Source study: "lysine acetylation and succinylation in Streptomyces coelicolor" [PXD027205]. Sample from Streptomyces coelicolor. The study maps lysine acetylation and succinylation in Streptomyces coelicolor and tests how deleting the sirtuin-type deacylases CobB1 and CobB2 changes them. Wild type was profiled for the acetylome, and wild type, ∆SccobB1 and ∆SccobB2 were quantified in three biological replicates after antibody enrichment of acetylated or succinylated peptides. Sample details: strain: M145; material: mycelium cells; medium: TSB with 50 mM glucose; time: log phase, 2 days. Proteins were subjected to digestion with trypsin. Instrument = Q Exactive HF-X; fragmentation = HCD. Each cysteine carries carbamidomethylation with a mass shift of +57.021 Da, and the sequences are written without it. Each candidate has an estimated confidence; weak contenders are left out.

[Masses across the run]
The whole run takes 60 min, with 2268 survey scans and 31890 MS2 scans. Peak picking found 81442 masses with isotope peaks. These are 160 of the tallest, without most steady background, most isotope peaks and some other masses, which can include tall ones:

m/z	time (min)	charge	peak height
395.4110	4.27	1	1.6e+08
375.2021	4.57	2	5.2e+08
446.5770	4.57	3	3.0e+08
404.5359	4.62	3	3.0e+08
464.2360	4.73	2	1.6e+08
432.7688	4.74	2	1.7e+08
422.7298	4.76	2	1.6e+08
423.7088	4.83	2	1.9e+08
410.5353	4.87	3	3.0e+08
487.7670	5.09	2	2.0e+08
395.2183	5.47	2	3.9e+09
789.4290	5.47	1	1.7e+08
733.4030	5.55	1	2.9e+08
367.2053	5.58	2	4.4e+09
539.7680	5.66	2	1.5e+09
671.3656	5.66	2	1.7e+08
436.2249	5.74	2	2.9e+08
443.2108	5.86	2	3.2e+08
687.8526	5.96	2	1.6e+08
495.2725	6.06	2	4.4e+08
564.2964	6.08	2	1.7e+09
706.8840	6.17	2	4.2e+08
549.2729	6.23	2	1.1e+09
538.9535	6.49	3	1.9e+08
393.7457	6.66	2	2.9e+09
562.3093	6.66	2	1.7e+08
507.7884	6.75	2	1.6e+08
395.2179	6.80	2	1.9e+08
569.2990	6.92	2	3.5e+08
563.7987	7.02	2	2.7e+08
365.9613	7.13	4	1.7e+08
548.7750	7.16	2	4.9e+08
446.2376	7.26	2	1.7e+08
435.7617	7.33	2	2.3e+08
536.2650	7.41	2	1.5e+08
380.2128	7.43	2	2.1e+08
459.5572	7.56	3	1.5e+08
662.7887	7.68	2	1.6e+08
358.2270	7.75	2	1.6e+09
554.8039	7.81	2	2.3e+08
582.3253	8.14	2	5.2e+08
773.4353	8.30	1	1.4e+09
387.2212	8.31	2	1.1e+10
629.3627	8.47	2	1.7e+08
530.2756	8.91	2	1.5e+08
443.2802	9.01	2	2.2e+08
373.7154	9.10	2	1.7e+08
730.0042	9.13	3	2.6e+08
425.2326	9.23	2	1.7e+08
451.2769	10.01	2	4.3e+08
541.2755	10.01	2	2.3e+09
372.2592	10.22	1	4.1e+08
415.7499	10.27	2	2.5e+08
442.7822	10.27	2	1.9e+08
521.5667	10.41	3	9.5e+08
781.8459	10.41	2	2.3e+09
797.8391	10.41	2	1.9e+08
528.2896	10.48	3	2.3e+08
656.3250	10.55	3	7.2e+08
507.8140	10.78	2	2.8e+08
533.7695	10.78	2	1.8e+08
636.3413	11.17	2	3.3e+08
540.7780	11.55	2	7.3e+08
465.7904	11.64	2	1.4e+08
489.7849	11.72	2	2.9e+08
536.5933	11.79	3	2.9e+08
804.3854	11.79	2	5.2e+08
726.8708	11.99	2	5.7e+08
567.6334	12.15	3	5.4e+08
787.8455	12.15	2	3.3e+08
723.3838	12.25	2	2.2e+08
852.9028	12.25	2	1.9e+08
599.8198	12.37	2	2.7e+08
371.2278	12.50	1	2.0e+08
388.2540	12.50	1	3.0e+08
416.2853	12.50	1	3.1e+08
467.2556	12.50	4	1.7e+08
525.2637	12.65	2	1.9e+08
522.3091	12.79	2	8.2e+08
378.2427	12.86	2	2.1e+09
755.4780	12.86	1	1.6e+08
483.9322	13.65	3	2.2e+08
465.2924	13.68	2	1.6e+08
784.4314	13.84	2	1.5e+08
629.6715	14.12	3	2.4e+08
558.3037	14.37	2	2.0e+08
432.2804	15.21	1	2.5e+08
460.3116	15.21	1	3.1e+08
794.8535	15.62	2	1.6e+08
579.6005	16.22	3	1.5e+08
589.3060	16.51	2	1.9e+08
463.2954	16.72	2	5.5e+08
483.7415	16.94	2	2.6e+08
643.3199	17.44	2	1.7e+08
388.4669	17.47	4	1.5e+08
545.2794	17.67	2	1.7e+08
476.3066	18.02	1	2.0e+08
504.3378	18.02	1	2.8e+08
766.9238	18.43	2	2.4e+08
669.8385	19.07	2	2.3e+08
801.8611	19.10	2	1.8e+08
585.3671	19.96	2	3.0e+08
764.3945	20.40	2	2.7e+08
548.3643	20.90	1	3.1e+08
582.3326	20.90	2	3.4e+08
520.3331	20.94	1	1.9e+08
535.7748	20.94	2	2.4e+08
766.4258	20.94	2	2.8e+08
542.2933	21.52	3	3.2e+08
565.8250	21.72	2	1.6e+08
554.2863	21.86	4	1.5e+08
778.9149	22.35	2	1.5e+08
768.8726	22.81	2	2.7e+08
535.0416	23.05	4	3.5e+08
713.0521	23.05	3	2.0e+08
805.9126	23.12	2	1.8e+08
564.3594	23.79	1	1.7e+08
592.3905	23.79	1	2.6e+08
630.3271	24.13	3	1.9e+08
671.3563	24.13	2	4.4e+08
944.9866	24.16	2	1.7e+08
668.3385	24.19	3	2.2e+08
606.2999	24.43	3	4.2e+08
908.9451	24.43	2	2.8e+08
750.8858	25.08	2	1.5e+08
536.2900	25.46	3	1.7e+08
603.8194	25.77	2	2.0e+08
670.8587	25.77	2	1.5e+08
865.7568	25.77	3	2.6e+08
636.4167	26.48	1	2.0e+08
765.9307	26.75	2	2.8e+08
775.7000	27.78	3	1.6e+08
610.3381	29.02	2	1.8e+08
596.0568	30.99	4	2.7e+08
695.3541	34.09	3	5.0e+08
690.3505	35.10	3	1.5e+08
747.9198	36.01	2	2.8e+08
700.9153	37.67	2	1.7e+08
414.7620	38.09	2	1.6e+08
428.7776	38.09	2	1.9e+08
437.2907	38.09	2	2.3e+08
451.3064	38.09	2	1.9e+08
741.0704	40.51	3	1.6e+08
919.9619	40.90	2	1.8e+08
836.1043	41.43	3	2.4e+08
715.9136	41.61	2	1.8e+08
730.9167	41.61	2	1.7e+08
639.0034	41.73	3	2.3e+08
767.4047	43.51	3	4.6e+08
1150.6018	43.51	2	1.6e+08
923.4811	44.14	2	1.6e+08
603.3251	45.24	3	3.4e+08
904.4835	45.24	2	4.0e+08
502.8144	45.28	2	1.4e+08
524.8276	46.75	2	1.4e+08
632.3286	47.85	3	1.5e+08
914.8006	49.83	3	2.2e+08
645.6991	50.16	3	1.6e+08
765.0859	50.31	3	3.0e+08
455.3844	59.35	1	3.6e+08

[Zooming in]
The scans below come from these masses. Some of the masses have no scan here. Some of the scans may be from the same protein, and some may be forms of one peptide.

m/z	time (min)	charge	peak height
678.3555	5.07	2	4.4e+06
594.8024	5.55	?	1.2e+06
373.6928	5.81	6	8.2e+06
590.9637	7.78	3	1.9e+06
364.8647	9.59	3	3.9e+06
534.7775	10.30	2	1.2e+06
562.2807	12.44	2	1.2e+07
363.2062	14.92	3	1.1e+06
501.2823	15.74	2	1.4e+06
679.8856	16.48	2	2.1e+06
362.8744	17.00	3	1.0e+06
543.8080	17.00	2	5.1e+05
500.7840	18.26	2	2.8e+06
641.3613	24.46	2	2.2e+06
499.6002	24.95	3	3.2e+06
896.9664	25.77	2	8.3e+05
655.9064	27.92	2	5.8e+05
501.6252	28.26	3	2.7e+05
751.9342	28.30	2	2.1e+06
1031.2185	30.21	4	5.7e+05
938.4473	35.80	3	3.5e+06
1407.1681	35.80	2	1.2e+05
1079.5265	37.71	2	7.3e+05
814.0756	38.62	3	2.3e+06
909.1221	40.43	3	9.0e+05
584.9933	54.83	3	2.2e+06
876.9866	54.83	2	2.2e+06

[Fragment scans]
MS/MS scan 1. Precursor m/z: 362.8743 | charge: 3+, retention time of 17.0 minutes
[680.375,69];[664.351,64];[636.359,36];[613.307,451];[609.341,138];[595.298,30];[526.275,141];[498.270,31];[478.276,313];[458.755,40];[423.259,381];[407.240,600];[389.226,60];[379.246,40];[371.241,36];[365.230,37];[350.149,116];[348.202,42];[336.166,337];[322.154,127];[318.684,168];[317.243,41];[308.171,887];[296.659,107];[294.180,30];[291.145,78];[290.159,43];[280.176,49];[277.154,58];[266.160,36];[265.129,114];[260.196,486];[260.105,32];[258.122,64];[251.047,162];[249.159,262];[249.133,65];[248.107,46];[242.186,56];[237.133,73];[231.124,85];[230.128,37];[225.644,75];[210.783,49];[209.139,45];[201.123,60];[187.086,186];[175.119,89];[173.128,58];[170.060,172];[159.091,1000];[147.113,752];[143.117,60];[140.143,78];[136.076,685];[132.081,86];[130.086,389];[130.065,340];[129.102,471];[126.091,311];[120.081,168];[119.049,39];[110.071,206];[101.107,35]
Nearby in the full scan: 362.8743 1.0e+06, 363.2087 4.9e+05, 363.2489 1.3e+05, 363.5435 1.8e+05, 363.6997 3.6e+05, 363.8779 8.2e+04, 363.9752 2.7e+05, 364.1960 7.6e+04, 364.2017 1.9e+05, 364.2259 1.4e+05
Interpreted peaks: 101.107 imm K; 110.071 imm H; 126.091 imm K(ac)-NH3; 129.102 y1-H2O; 130.086 y1-NH3; 136.076 imm Y; 143.117 a1; 147.113 y1; 159.091 imm W; 209.139 HV-CO internal; 230.128 AW-CO internal; 237.133 HV internal; 242.186 y2-H2O; 249.159 YL-CO internal; 258.122 AW internal; 260.196 y2; 277.154 YL internal; 280.176 a2; 290.159 b2-H2O; 291.145 b2-NH3; 296.659 y4-NH3^2+; 308.171 b2; 322.154 WY-CO internal; 350.149 WY internal; 379.246 a3; 389.226 b3-H2O; 407.240 b3; 423.259 y3; 458.755 y7^2+; 478.276 b4; 609.341 y4; 636.359 a5; 664.351 b5; 680.375 y5
Rank 1: K(+42.01)HVAWYLK
Chance of being right: 99%
Protein: DUS-like FMN-binding domain-containing protein (SCO2497, Q9RDC6)

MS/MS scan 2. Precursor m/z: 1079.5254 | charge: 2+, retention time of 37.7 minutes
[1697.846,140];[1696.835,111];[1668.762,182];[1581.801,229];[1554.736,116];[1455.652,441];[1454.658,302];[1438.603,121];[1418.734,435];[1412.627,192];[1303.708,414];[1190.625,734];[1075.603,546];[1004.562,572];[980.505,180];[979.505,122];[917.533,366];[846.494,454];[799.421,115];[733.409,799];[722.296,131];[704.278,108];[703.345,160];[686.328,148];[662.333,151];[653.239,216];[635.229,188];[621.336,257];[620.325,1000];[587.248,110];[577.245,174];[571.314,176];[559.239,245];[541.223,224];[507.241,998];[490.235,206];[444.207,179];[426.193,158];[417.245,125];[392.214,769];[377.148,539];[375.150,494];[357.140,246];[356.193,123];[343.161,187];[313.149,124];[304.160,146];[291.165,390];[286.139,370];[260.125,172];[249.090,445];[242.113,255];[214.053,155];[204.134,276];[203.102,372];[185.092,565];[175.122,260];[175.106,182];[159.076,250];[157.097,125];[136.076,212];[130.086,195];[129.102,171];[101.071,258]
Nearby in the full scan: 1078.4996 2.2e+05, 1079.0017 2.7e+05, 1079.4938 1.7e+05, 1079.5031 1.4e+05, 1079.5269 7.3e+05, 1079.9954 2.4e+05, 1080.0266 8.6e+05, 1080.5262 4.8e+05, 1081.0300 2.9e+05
Interpreted peaks: 129.102 y1-H2O; 130.086 y1-NH3; 136.076 imm Y; 159.076 TG internal; 175.106 a2; 185.092 b2-H2O; 203.102 b2; 204.134 y2; 242.113 TTG-H2O internal; 260.125 TTG internal; 286.139 b3-H2O; 291.165 y3; 343.161 b4-H2O; 375.150 TGTD internal; 392.214 y4; 444.207 b5-H2O; 507.241 y5; 559.239 b6-H2O; 577.245 b6; 620.325 y6; 722.296 b7-H2O; 733.409 y7; 846.494 y8; 917.533 y9; 1004.562 y10; 1075.603 y11; 1190.625 y12; 1303.708 y13; 1418.734 y14; 1581.801 y15; 1696.835 y16; 1697.846 y16 isotope
Rank 1: TTTGTDYDLDASALLLDTSGK
Chance of being right: 99%
Protein: Tellurium resistance protein (terD, Q8CK50)

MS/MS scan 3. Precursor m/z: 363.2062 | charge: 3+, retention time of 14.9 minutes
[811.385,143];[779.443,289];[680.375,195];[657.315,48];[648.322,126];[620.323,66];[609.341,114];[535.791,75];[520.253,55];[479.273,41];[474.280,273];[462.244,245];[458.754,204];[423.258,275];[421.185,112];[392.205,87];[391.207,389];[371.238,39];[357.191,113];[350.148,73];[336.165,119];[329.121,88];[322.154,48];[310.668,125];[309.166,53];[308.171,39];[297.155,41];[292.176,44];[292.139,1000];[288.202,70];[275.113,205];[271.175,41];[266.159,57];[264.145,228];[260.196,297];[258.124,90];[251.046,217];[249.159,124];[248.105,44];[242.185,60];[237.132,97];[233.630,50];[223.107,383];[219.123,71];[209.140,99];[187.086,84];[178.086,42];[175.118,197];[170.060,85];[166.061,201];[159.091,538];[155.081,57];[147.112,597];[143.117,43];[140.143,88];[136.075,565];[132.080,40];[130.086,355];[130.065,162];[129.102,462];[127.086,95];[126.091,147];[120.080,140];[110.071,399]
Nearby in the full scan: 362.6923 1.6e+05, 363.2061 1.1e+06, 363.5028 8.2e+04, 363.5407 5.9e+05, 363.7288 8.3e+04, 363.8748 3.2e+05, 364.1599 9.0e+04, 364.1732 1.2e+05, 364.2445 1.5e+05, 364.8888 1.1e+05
Interpreted peaks: 110.071 imm H; 129.102 y1-H2O; 130.086 y1-NH3; 136.075 imm Y; 147.112 y1; 159.091 imm W; 209.140 HV-CO internal; 237.132 HV internal; 242.185 y2-H2O; 258.124 AW internal; 260.196 y2; 292.139 b2-NH3; 308.171 HVA internal; 309.166 b2; 322.154 WY-CO internal; 350.148 WY internal; 357.191 VAW internal; 391.207 b3-NH3; 421.185 AWY internal; 423.258 y3; 458.754 y7^2+; 462.244 b4-NH3; 479.273 b4; 520.253 VAWY internal; 609.341 y4; 648.322 b5-NH3; 680.375 y5; 779.443 y6; 811.385 b6-NH3
Rank 1: (+43.01)-KHVAWYLK
Chance of being right: 50%
Alternatives: K(+43.01)HVAWYLK (confidence 40%)
Too few site-determining ions to place the modification firmly.
Protein: DUS-like FMN-binding domain-containing protein (SCO2497, Q9RDC6)

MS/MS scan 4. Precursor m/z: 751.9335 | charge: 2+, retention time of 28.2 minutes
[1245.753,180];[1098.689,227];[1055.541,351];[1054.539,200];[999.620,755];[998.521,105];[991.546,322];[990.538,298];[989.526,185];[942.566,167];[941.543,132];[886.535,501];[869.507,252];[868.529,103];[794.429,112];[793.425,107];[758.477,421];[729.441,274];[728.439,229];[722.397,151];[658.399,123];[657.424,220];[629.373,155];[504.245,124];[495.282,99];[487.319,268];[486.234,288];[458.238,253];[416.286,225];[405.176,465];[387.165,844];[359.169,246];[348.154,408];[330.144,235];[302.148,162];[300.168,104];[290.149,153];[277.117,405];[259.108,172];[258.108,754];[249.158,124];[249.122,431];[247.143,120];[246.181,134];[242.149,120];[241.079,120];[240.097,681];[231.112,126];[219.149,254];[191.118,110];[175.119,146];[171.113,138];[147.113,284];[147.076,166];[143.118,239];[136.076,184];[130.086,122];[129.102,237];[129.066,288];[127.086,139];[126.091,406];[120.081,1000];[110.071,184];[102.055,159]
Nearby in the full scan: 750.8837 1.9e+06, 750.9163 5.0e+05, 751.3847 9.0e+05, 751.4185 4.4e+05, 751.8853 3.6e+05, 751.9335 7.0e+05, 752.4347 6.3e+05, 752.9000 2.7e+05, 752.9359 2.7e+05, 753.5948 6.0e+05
Interpreted peaks: 102.055 a1; 120.081 imm F; 126.091 imm K(ac)-NH3; 129.066 AG internal; 129.102 y1-H2O; 130.086 y1-NH3; 143.118 imm K(ac); 147.113 y1; 171.113 GI internal; 219.149 FV-CO internal; 240.097 b2-H2O; 241.079 b2-NH3; 242.149 IQ internal; 246.181 y2; 247.143 FV internal; 258.108 b2; 387.165 b3-H2O; 405.176 b3; 416.286 y4; 486.234 b4-H2O; 487.319 y5; 504.245 b4; 657.424 y6; 758.477 y7; 868.529 y8-H2O; 869.507 y8-NH3; 886.535 y8; 998.521 b8-H2O; 999.620 y9; 1098.689 y10; 1245.753 y11
Rank 1: EQFVIQTK(+42.01)AGIVK
Chance of being right: 99%
Protein: Oxidoreductase (SCO7655, Q9F3N2)

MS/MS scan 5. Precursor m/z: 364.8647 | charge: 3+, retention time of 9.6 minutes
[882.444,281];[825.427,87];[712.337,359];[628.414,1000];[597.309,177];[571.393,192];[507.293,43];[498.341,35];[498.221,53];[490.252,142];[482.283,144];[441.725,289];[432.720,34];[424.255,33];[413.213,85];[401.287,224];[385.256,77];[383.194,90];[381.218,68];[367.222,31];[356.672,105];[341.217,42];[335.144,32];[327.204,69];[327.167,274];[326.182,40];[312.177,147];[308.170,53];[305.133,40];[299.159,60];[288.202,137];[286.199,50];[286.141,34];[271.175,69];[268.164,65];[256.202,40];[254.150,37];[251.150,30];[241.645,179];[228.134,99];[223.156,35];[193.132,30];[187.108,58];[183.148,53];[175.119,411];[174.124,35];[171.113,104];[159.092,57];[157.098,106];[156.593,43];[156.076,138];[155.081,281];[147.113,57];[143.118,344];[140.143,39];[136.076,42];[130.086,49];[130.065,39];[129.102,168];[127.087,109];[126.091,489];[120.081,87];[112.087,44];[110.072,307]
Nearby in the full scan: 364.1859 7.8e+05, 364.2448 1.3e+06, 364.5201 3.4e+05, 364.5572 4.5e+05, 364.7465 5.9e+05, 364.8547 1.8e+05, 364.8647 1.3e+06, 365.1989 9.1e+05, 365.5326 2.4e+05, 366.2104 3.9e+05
Interpreted peaks: 110.072 imm H; 112.087 imm R-NH3; 126.091 imm K(ac)-NH3; 143.118 imm K(ac); 156.593 y2^2+; 175.119 y1; 183.148 a2; 193.132 b2-H2O; 241.645 y3^2+; 268.164 b3; 286.141 GLD internal; 299.159 y4^2+; 312.177 y2; 327.167 y8^3+; 356.672 y5^2+; 383.194 PGLD internal; 413.213 y6^2+; 432.720 y7-H2O^2+; 441.725 y7^2+; 482.283 y3; 490.252 y8^2+; 498.221 PGLDD internal; 597.309 y4; 712.337 y5; 825.427 y6; 882.444 y7
Rank 1: LPGLDDK(+42.01)HR
Chance of being right: 99%
Protein: Glutamyl-tRNA reductase (hemA, Q9WX15)

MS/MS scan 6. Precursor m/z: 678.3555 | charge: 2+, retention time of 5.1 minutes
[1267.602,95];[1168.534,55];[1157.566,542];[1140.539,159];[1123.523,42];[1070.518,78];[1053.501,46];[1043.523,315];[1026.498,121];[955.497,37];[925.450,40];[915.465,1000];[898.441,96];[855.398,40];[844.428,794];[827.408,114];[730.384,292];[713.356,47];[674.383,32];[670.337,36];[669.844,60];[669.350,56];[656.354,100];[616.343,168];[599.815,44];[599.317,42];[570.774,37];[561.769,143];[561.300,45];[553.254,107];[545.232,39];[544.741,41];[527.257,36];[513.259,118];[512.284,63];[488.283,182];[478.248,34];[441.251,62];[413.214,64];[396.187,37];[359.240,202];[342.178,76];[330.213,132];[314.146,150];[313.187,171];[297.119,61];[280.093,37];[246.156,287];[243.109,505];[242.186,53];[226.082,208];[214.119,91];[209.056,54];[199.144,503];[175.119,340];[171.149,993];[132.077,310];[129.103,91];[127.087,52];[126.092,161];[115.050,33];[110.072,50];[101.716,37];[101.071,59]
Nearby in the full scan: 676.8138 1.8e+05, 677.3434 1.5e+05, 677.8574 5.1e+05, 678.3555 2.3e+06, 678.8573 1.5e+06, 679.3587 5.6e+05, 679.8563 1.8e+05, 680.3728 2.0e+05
Interpreted peaks: 101.071 imm Q; 171.149 a2; 175.119 y1; 199.144 b2; 214.119 VN internal; 243.109 NQ internal; 246.156 y2; 313.187 b3; 314.146 NQA internal; 342.178 VNQ internal; 359.240 y3; 413.214 VNQA internal; 488.283 y4; 512.284 b5; 513.259 y9-H2O^2+; 570.774 y10-NH3^2+; 599.317 y5-NH3; 616.343 y5; 669.350 precursor-H2O^2+; 669.844 precursor-NH3^2+; 713.356 y6-NH3; 730.384 y6; 827.408 y7-NH3; 844.428 y7; 898.441 y8-NH3; 915.465 y8; 1026.498 y9-NH3; 1043.523 y9; 1140.539 y10-NH3; 1157.566 y10
Rank 1: VVNQANNQELAR
Chance of being right: 99%
Protein: Tellurium resistance protein (terD, Q8CK50)

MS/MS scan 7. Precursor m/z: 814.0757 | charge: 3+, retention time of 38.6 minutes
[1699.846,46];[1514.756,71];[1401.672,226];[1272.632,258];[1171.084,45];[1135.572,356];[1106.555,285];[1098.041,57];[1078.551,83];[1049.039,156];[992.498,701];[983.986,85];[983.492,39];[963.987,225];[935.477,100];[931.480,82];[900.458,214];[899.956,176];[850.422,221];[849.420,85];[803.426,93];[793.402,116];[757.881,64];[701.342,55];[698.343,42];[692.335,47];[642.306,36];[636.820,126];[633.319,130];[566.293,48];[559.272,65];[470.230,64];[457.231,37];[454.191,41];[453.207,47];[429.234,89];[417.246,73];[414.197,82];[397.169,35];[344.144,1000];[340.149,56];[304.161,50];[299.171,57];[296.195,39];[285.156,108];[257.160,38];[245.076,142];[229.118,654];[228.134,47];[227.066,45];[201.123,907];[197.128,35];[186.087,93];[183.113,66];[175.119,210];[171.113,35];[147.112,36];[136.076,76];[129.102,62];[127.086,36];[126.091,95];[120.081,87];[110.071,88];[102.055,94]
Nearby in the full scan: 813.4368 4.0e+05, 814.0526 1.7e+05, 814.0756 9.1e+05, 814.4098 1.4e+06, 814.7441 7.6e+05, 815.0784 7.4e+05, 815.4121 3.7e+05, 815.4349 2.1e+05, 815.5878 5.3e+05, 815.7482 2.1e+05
Interpreted peaks: 102.055 imm E; 110.071 imm H; 120.081 imm F; 126.091 imm K(ac)-NH3; 171.113 LG internal; 175.119 y1; 186.087 NA internal; 201.123 a2; 227.066 ED-H2O internal; 228.134 LGG internal; 229.118 b2; 245.076 ED internal; 285.156 AVN internal; 299.171 QK(+42.01) internal; 304.161 y2; 344.144 b3; 417.246 y3; 429.234 a4; 457.231 b4; 633.319 y5; 636.820 y10^2+; 642.306 b7; 692.335 y11-H2O^2+; 701.342 y11^2+; 757.881 y12^2+; 793.402 y13^2+; 803.426 y6; 850.422 y14^2+; 899.956 y15^2+; 900.458 y15^2+ isotope; 931.480 y7; 935.477 y16^2+; 963.987 y17^2+; 983.492 y18-H2O^2+; 983.986 y18-NH3^2+; 992.498 y18^2+; 1049.039 y19^2+; 1078.551 y8; 1098.041 y20-NH3^2+; 1106.555 y20^2+; 1135.572 y9; 1272.632 y10; 1401.672 y11; 1514.756 y12; 1699.846 y14
Rank 1: VEDLGGAVNAIEHGFQK(+42.01)SEIER
Chance of being right: 99%
Protein: Methylmalonyl CoA mutase (mutA2, Q9EWD8)

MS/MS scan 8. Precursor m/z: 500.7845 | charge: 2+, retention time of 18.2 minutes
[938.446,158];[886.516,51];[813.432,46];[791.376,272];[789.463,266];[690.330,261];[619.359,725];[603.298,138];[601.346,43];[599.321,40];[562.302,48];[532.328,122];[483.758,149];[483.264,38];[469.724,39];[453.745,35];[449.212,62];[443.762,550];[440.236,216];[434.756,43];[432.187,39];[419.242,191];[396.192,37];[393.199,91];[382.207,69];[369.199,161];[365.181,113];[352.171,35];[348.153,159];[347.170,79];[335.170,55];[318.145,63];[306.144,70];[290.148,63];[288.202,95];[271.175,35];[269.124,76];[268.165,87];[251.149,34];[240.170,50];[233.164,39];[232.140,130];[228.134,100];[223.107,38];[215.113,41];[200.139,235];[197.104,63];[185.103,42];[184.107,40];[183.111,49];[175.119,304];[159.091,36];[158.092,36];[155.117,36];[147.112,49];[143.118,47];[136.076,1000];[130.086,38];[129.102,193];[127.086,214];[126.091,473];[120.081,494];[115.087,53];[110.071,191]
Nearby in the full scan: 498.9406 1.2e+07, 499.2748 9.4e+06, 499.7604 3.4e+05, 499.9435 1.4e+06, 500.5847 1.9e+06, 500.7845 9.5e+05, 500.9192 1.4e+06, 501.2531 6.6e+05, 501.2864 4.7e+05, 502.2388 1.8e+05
Interpreted peaks: 126.091 imm K(ac)-NH3; 143.118 imm K(ac); 158.092 y1-NH3; 175.119 y1; 184.107 a2; 271.175 y2-NH3; 288.202 y2; 365.181 b3-NH3; 382.207 b3; 419.242 y3; 434.756 y7-H2O^2+; 443.762 y7^2+; 532.328 y4; 599.321 PK(+42.01)SLM internal; 601.346 y5-H2O; 619.359 y5; 789.463 y6; 886.516 y7
Rank 1: NPK(+42.01)SLMLR
Chance of being right: 99%
Protein: Methylmalonyl CoA mutase (mutA2, Q9EWD8)

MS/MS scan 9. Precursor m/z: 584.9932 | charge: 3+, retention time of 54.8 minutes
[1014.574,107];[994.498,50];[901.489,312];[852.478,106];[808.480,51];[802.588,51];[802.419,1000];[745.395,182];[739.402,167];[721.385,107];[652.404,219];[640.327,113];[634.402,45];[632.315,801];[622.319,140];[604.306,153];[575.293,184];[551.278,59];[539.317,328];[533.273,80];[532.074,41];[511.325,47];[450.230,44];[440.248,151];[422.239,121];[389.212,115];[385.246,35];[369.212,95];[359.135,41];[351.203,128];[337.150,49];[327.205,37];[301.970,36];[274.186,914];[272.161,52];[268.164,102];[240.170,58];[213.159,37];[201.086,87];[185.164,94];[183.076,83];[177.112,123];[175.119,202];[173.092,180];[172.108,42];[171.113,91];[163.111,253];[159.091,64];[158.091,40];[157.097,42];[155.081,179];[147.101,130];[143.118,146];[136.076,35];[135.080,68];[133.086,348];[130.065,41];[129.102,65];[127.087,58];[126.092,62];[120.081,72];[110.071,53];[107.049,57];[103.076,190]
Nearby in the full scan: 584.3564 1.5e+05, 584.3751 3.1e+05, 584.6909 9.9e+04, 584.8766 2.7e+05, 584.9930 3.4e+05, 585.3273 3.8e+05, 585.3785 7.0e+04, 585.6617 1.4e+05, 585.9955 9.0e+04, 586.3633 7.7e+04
Interpreted peaks: 127.087 PG-CO internal; 129.102 VG-CO internal; 143.118 GL-CO internal; 155.081 PG internal; 157.097 VG internal; 158.091 y1-NH3; 159.091 imm W; 171.113 GL internal; 173.092 a2; 175.119 y1; 183.076 b2-H2O; 185.164 VL-CO internal; 201.086 b2; 213.159 VL internal; 268.164 PGL internal; 272.161 GLT internal; 274.186 y2; 327.205 VGLG internal; 337.150 b4-H2O; 359.135 GWD internal; 369.212 PGLT internal; 385.246 LTAV internal; 389.212 y3; 440.248 PGLTA internal; 450.230 b5-H2O; 539.317 PGLTAV internal; 551.278 b6-H2O; 575.293 y4; 622.319 b7-H2O; 632.315 y5; 640.327 b7; 721.385 b8-H2O; 739.402 b8; 745.395 y6; 802.419 y7; 852.478 b9; 901.489 y8; 1014.574 y9
Rank 1: EAPGLTAVLVGLGWDVR
Chance of being right: 99%
Protein: Tellurium resistance protein (terD, Q8CK50)

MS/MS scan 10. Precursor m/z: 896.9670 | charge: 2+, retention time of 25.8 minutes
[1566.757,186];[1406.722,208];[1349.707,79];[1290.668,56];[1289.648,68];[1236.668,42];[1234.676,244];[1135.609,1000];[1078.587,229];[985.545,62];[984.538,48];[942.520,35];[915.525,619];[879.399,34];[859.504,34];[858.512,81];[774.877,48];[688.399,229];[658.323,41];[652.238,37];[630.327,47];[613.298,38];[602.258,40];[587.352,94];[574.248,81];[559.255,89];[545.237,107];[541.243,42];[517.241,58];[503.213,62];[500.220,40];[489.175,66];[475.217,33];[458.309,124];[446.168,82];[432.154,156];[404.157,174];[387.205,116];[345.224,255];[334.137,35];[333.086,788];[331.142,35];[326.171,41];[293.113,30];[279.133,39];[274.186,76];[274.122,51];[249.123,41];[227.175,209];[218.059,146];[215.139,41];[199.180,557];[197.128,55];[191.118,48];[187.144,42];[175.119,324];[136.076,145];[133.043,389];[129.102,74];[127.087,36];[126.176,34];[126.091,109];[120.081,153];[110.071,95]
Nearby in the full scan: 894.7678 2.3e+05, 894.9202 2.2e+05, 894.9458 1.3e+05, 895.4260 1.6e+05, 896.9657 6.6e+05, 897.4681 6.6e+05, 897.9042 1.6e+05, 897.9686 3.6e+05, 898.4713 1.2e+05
Interpreted peaks: 126.091 imm K(ac)-NH3; 133.043 imm C(cam); 136.076 imm Y; 175.119 y1; 199.180 a2; 218.059 CG internal; 227.175 b2; 274.122 IC internal; 274.186 y2; 331.142 ICG internal; 333.086 CGD internal; 345.224 y3; 387.205 b3; 432.154 CGDV internal; 446.168 ICGD internal; 458.309 y4; 541.243 b5-H2O; 559.255 b5; 587.352 y5; 630.327 a6; 658.323 b6; 688.399 y6; 774.877 y14-H2O^2+; 858.512 y7; 915.525 y8; 1078.587 y9; 1135.609 y10; 1234.676 y11; 1349.707 y12; 1406.722 y13; 1566.757 y14
Rank 1: LICGDVGYGK(+42.01)TEIAVR
Chance of being right: 99%
Protein: Transcription-repair-coupling factor (mfd, Q9F2P1)

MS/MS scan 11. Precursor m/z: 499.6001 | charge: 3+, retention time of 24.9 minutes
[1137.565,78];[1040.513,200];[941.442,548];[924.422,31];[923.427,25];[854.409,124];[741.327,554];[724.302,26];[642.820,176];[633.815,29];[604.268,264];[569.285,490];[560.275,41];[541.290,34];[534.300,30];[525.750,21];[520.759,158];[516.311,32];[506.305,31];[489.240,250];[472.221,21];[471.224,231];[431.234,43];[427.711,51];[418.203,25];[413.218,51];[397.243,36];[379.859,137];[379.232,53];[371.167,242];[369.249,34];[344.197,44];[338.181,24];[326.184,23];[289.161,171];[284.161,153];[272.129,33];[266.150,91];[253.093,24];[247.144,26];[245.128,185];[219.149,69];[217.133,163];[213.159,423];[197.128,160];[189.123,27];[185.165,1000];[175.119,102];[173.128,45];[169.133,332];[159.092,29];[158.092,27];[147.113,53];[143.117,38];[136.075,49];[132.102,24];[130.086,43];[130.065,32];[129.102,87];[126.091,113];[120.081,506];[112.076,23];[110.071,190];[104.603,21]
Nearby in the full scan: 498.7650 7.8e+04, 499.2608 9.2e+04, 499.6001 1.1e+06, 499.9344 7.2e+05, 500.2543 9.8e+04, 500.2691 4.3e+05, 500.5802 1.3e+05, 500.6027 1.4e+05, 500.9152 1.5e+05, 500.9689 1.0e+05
Interpreted peaks: 110.071 imm H; 120.081 imm F; 158.092 y1-NH3; 169.133 PV-CO internal; 175.119 y1; 185.165 a2; 197.128 PV internal; 213.159 b2; 217.133 FP-CO internal; 219.149 VF-CO internal; 245.128 FP internal; 247.144 VF internal; 253.093 HD internal; 266.150 PVS-H2O internal; 284.161 PVS internal; 289.161 y2; 338.181 SIH internal; 344.197 VFP internal; 371.167 y6^2+; 379.859 y10^3+; 397.243 PVSI internal; 418.203 y3; 427.711 y7^2+; 471.224 y8^2+; 489.240 y4; 520.759 y9^2+; 534.300 PVSIH internal; 560.275 y10-H2O^2+; 569.285 y10^2+; 604.268 y5; 633.815 y11-H2O^2+; 642.820 y11^2+; 724.302 y6-NH3; 741.327 y6; 854.409 y7; 923.427 y8-H2O; 924.422 y8-NH3; 941.442 y8; 1040.513 y9; 1137.565 y10
Rank 1: IVFPVSIHDAENR
Chance of being right: 99%
Protein: Tellurium resistance protein (terD, Q8CK50)

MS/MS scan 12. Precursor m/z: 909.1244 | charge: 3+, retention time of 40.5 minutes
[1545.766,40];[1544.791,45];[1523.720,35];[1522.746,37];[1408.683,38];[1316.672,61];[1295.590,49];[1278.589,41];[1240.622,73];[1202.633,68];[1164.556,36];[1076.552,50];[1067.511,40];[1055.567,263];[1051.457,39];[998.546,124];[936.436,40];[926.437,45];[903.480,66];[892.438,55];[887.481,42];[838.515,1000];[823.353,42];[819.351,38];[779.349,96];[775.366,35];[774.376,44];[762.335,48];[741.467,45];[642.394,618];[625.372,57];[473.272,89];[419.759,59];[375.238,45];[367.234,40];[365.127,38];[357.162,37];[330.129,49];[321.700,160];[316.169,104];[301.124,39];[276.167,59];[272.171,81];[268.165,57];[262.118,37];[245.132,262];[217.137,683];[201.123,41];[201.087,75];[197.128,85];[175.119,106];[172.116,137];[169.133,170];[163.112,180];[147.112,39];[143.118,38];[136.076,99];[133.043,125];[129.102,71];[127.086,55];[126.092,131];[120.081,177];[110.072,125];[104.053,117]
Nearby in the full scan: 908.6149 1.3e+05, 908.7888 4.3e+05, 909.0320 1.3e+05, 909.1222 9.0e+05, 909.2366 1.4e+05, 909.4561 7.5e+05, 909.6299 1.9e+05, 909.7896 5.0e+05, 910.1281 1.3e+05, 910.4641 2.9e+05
Interpreted peaks: 104.053 imm M; 110.072 imm H; 120.081 imm F; 126.092 imm K(ac)-NH3; 133.043 imm C(cam); 143.118 imm K(ac); 169.133 PV-CO internal; 175.119 y1; 197.128 PV internal; 201.087 AE internal; 201.123 VT internal; 217.137 a2; 245.132 b2; 262.118 NF internal; 268.165 PK(+42.01) internal; 276.167 y2; 316.169 b3; 321.700 y5^2+; 330.129 AEE internal; 357.162 CPV internal; 365.127 FGC internal; 367.234 VPK(+42.01) internal; 375.238 y3; 419.759 y7^2+; 625.372 y5-NH3; 642.394 y5; 741.467 y6; 838.515 y7; 998.546 y8; 1055.567 y9; 1202.633 y10; 1240.622 y22^2+; 1295.590 b12; 1316.672 y11; 1408.683 b13; 1544.791 y13
Rank 1: MIAEEGLADHIDLNFGCPVPK(+42.01)VTR via the M+1 peak
Chance of being right: 99%
Protein: DUS-like FMN-binding domain-containing protein (SCO2497, Q9RDC6)

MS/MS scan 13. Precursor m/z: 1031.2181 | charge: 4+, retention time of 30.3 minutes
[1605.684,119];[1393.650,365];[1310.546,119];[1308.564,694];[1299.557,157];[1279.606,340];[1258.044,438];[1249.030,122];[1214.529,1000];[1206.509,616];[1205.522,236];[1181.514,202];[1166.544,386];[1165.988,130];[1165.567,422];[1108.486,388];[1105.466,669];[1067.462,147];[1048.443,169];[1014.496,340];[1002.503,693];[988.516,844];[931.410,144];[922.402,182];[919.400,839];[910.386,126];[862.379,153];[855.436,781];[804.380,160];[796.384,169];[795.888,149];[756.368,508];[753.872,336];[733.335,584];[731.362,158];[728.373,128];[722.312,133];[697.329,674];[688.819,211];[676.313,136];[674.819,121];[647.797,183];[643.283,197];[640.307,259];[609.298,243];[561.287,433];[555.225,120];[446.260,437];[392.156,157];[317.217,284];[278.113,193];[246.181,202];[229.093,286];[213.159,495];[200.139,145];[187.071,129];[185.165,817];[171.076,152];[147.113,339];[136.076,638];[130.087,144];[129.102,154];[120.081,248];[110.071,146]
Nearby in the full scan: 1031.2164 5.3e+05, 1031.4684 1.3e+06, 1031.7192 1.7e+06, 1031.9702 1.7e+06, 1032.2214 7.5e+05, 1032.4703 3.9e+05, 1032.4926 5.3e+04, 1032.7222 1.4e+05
Interpreted peaks: 110.071 imm H; 120.081 imm F; 129.102 y1-H2O; 130.087 y1-NH3; 136.076 imm Y; 147.113 y1; 185.165 a2; 187.071 GE internal; 213.159 b2; 229.093 NN internal; 246.181 y2; 278.113 YN internal; 317.217 y3; 392.156 YNN internal; 446.260 y4; 561.287 y5; 609.298 b6; 640.307 b11^2+; 676.313 y6; 688.819 b12-NH3^2+; 697.329 b12^2+; 728.373 a7; 733.335 y7; 753.872 b13^2+; 756.368 b7; 795.888 b14-NH3^2+; 796.384 b14-NH3^2+ isotope; 855.436 b8; 862.379 y8; 919.400 y9; 922.402 y18^2+; 1002.503 b9; 1048.443 y10; 1105.466 y11; 1108.486 y22^2+; 1165.567 b10; 1165.988 y23^2+; 1205.522 y24-H2O^2+; 1206.509 y12; 1214.529 y24^2+; 1249.030 y25-H2O^2+; 1258.044 y25^2+; 1279.606 b11; 1299.557 y26-H2O^2+; 1308.564 y26^2+; 1393.650 b12; 1605.684 y16
Rank 1: VLSDGHFVFYNNLTSPDGSVEHTGDNLTGEGEGDDEAVK
Chance of being right: 99%
Protein: Tellurium resistance protein (terD, Q8CK50)

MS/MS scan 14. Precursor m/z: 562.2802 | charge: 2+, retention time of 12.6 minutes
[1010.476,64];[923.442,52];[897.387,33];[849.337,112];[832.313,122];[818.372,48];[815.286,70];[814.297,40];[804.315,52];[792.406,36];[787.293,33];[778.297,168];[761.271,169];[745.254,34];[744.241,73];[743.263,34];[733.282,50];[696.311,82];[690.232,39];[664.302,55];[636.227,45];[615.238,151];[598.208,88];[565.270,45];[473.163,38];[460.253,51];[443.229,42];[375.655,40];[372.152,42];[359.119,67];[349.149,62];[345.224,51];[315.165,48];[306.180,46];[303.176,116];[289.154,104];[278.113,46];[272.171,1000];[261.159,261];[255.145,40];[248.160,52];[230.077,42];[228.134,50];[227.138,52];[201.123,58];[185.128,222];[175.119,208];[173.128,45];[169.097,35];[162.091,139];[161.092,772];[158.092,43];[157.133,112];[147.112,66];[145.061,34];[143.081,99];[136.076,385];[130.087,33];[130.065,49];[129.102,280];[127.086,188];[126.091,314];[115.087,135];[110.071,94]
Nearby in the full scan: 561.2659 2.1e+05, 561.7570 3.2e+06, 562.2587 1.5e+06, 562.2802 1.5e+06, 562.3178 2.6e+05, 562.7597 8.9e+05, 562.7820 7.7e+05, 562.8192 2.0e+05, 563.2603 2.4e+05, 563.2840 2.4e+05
Interpreted peaks: no assignments
Rank 1: unidentified

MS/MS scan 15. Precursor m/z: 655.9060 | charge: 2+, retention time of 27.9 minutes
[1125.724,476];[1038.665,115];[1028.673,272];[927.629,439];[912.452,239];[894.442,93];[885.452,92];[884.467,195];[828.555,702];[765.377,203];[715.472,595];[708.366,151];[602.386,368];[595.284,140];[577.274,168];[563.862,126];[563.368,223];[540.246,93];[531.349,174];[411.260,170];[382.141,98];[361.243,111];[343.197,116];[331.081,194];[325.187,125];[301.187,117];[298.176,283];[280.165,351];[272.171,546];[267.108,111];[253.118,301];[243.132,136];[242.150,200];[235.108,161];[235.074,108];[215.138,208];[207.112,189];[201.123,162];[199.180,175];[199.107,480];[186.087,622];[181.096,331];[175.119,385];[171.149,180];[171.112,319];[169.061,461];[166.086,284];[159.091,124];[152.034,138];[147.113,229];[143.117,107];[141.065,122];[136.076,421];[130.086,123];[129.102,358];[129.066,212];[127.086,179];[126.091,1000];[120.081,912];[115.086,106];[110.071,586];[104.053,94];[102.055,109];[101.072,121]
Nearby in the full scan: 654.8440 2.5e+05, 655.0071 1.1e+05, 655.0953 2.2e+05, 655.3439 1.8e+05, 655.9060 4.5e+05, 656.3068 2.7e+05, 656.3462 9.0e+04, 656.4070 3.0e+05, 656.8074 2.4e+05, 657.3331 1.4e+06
Interpreted peaks: 101.072 imm Q; 126.091 imm K(ac)-NH3; 129.102 y1-H2O; 130.086 y1-NH3; 143.117 imm K(ac); 147.113 y1; 169.061 b2-NH3; 186.087 b2; 280.165 PTV-H2O internal; 298.176 PTV internal; 325.187 AK(+42.01)T-H2O internal; 343.197 AK(+42.01)T internal; 361.243 y3; 411.260 PTVI internal; 531.349 y4; 563.368 y10^2+; 602.386 y5; 715.472 y6; 828.555 y7; 927.629 y8; 1028.673 y9; 1125.724 y10
Rank 1: GQPTVILAK(+42.01)TIK
Chance of being right: 99%
Protein: Pyruvate dehydrogenase E1 component (aceE2, Q9KY19)

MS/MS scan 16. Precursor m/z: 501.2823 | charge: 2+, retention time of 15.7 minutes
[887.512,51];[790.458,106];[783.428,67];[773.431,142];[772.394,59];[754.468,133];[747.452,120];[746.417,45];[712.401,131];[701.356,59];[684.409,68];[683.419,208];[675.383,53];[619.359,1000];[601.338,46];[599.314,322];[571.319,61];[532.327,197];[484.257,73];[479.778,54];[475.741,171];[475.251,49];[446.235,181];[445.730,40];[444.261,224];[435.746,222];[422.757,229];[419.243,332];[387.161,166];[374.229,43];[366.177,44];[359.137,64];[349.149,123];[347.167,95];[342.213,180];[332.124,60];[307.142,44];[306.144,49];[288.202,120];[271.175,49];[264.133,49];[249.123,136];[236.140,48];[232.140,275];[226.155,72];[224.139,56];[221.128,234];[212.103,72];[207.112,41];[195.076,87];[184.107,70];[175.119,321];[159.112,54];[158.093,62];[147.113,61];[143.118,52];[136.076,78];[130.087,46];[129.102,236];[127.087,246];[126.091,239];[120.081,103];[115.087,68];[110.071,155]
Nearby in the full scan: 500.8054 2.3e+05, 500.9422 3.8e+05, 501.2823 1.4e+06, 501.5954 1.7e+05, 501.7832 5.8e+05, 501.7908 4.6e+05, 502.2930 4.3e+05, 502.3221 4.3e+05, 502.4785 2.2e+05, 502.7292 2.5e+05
Against scan 8, this peptide measures about 1.00 Da heavier. The peaks in common include scan 8's y1, y2, y3, y4 and y5. Moved by the same mass, divided by the ion's charge: scan 8's y6 to 790.458, y7 to 887.512, y7^2+ to 444.261.
Interpreted peaks: 158.093 y1-NH3; 175.119 y1; 184.107 a2; 195.076 b2-NH3; 212.103 b2; 271.175 y2-NH3; 288.202 y2; 366.177 b3-NH3; 419.243 y3; 435.746 y7-NH3^2+; 444.261 y7^2+; 532.327 y4; 619.359 y5; 773.431 y6-NH3; 790.458 y6; 887.512 y7
Rank 1: NPK(+43.01)SLMLR
Chance of being right: 90%
Protein: Methylmalonyl CoA mutase (mutA2, Q9EWD8)

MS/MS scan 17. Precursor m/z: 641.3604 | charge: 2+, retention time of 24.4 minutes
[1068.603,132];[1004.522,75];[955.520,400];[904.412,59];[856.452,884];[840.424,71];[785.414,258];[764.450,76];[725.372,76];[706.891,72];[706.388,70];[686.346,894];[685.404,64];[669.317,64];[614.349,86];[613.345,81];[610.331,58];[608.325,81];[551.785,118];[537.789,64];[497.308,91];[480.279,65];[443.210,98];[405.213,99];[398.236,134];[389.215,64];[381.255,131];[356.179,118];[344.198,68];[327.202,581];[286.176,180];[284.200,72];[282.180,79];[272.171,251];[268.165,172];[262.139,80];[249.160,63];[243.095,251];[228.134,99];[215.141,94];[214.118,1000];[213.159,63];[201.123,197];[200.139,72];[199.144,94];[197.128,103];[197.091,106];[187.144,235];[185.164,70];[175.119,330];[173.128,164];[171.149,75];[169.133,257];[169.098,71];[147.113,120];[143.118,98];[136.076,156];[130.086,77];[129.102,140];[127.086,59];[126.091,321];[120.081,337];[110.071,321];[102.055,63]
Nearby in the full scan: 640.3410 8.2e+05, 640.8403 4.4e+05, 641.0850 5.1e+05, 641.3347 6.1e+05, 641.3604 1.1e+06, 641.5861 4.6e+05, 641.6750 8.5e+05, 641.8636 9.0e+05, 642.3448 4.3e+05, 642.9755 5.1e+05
Interpreted peaks: 102.055 imm E; 169.098 PA internal; 169.133 VP-CO internal; 175.119 y1; 185.164 LV-CO internal; 197.091 b2-NH3; 197.128 VP internal; 200.139 NL-CO internal; 213.159 LV internal; 214.118 b2; 228.134 NL internal; 268.165 AVP internal; 327.202 b3; 389.215 y3; 480.279 b5-NH3; 497.308 b5; 669.317 y6-NH3; 686.346 y6; 785.414 y7; 856.452 y8; 955.520 y9; 1068.603 y10
Rank 1: VNLVAVPAEVDR
Chance of being right: 98%
Protein: Tellurium resistance protein (terD, Q8CK50)

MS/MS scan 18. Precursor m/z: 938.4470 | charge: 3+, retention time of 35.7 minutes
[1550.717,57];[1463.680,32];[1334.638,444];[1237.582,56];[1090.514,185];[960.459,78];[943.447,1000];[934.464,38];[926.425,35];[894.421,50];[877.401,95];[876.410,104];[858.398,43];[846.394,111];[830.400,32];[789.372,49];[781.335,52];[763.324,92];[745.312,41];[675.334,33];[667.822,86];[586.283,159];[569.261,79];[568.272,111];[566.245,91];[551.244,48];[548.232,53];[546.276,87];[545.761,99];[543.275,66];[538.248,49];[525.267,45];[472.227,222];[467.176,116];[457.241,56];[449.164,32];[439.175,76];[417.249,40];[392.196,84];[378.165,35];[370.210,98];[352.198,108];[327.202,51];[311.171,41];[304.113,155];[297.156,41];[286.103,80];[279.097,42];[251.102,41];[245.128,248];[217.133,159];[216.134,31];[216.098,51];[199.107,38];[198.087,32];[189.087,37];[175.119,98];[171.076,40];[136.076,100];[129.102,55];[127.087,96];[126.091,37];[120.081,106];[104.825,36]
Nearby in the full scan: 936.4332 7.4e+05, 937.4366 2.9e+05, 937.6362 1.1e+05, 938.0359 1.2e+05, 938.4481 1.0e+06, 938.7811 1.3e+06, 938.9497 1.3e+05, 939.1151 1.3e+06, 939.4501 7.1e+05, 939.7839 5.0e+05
Interpreted peaks: 120.081 imm F; 126.091 imm K(ac)-NH3; 136.076 imm Y; 171.076 b2-H2O; 175.119 y1; 189.087 b2; 198.087 NT-H2O internal; 199.107 PT internal; 216.098 NT internal; 217.133 PF-CO internal; 245.128 PF internal; 251.102 DY-CO internal; 279.097 DY internal; 286.103 b3-H2O; 304.113 b3; 378.165 DYV internal; 392.196 PFF internal; 417.249 y3; 449.164 b4-H2O; 467.176 b4; 472.227 y8^2+; 538.248 a5; 545.761 y9^2+; 548.232 b5-H2O; 566.245 b5; 667.822 y11^2+; 675.334 y5; 763.324 b7-H2O; 781.335 b7; 789.372 y6; 846.394 y7; 876.410 b8-H2O; 894.421 b8; 926.425 y8-NH3; 943.447 y8; 1090.514 y9; 1237.582 y10; 1334.638 y11; 1463.680 y12; 1550.717 y13
Rank 1: STDYVNTIPTK(+42.01)SEPFFPGNEEIER via the M+1 peak
Chance of being right: 99%
Protein: Pyruvate dehydrogenase E1 component (aceE2, Q9KY19)

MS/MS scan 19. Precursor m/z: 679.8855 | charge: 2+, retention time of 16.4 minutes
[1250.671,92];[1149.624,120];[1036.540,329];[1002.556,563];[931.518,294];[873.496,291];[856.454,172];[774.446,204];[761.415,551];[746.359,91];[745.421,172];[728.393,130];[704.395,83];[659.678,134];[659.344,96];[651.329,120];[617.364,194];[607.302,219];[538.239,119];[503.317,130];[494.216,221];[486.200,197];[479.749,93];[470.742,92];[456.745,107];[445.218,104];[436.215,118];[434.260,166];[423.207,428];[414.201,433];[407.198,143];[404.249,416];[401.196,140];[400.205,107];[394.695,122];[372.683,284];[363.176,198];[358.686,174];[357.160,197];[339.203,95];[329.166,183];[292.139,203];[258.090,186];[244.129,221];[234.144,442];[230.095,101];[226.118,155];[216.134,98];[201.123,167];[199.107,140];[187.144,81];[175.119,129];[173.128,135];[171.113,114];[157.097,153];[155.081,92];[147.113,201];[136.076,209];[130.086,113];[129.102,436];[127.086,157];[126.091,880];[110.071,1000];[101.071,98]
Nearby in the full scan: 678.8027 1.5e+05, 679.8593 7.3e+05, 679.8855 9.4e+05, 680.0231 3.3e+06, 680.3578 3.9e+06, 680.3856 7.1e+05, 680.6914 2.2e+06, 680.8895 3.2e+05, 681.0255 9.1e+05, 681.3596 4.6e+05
Interpreted peaks: 126.091 imm K(ac)-NH3; 129.102 a2; 130.086 y1-NH3; 147.113 y1; 157.097 b2; 216.134 a3; 226.118 b3-H2O; 234.144 y2; 244.129 b3; 339.203 b4-H2O; 434.260 y4; 704.395 y7; 761.415 y8; 931.518 y9; 1002.556 y10
Rank 1: GVSLAK(+42.01)GGNVSLSK
Chance of being right: 99%
Protein: Tellurium resistance protein (terD, Q8CK50)

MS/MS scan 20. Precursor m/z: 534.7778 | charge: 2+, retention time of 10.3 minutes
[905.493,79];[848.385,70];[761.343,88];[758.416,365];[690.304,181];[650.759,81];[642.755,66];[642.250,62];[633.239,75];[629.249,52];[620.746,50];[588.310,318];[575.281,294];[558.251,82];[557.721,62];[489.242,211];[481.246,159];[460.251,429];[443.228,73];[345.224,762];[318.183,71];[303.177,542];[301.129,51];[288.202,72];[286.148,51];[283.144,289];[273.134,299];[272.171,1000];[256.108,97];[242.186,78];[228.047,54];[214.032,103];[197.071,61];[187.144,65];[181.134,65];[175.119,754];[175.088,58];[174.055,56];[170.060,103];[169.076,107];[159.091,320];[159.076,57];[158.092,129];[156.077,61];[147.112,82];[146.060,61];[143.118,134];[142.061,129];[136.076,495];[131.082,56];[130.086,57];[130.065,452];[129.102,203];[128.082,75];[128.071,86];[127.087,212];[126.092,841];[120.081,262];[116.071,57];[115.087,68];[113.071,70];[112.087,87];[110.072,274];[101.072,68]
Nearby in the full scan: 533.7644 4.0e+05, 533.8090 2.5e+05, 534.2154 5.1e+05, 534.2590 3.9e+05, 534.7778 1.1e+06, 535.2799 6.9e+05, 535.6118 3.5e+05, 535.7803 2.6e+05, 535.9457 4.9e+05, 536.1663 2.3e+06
Interpreted peaks: 101.072 imm Q; 112.087 imm R-NH3; 120.081 imm F; 126.092 imm K(ac)-NH3; 136.076 imm Y; 143.118 imm K(ac); 158.092 y1-NH3; 175.119 y1; 283.144 a2; 286.148 y2-NH3; 303.177 y2; 481.246 b3; 489.242 y4; 588.310 y5; 758.416 y6; 905.493 y7
Rank 1: YFK(+42.01)VADQR
Chance of being right: 99%
Protein: Transcription-repair-coupling factor (mfd, Q9F2P1)

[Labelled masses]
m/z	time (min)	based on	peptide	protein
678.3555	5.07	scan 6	VVNQANNQELAR	terD
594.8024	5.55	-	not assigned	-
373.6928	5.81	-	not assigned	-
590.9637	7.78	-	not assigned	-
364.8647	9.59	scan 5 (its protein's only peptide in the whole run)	LPGLDDK(+42.01)HR	hemA (rests on one peptide)
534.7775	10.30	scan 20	YFK(+42.01)VADQR	mfd
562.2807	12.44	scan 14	not assigned	-
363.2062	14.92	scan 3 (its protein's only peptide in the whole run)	(+43.01)-KHVAWYLK (site uncertain)	DUS-like FMN-binding domain-containing protein (Q9RDC6) (rests on one peptide)
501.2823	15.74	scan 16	NPK(+43.01)SLMLR	mutA2
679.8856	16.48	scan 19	GVSLAK(+42.01)GGNVSLSK	terD
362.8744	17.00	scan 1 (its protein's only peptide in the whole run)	K(+42.01)HVAWYLK	DUS-like FMN-binding domain-containing protein (Q9RDC6) (rests on one peptide)
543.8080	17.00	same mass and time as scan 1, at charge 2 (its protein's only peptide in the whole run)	K(+42.01)HVAWYLK	DUS-like FMN-binding domain-containing protein (Q9RDC6) (rests on one peptide)
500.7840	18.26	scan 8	NPK(+42.01)SLMLR	mutA2
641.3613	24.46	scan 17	VNLVAVPAEVDR	terD
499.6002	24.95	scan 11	IVFPVSIHDAENR	terD
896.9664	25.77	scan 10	LICGDVGYGK(+42.01)TEIAVR	mfd
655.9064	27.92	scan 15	GQPTVILAK(+42.01)TIK	aceE2
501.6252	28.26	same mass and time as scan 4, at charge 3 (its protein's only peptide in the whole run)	EQFVIQTK(+42.01)AGIVK	Oxidoreductase (Q9F3N2) (rests on one peptide)
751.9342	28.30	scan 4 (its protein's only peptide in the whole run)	EQFVIQTK(+42.01)AGIVK	Oxidoreductase (Q9F3N2) (rests on one peptide)
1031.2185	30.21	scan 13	VLSDGHFVFYNNLTSPDGSVEHTGDNLTGEGEGDDEAVK	terD
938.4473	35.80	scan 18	STDYVNTIPTK(+42.01)SEPFFPGNEEIER via the M+1 peak	aceE2
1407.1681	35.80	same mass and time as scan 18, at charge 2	STDYVNTIPTK(+42.01)SEPFFPGNEEIER via the M+1 peak	aceE2
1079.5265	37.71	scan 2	TTTGTDYDLDASALLLDTSGK	terD
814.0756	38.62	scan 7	VEDLGGAVNAIEHGFQK(+42.01)SEIER	mutA2
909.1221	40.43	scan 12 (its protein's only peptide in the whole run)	MIAEEGLADHIDLNFGCPVPK(+42.01)VTR via the M+1 peak	DUS-like FMN-binding domain-containing protein (Q9RDC6) (rests on one peptide)
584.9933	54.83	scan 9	EAPGLTAVLVGLGWDVR	terD
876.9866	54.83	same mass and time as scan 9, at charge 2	EAPGLTAVLVGLGWDVR	terD

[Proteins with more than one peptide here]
- Scans 1, 3 and 12: 2 peptides of DUS-like FMN-binding domain-containing protein (SCO2497, Q9RDC6). These scans cover residues 102-125 and 321-328 of its 406 residues.
- Scans 2, 6, 9, 11, 13, 17 and 19: 7 peptides of Tellurium resistance protein (terD, Q8CK50). These scans cover residues 2-117 and 131-142 of its 191 residues.
- Scans 7, 8 and 16: 2 peptides of Methylmalonyl CoA mutase (mutA2, Q9EWD8). These scans cover residues 295-302 and 403-424 of its 534 residues.
- Scans 10 and 20: 2 peptides of Transcription-repair-coupling factor (mfd, Q9F2P1). These scans cover residues 215-222 and 659-674 of its 1184 residues.
- Scans 15 and 18: 2 peptides of Pyruvate dehydrogenase E1 component (aceE2, Q9KY19). These scans cover residues 72-95 and 399-410 of its 918 residues.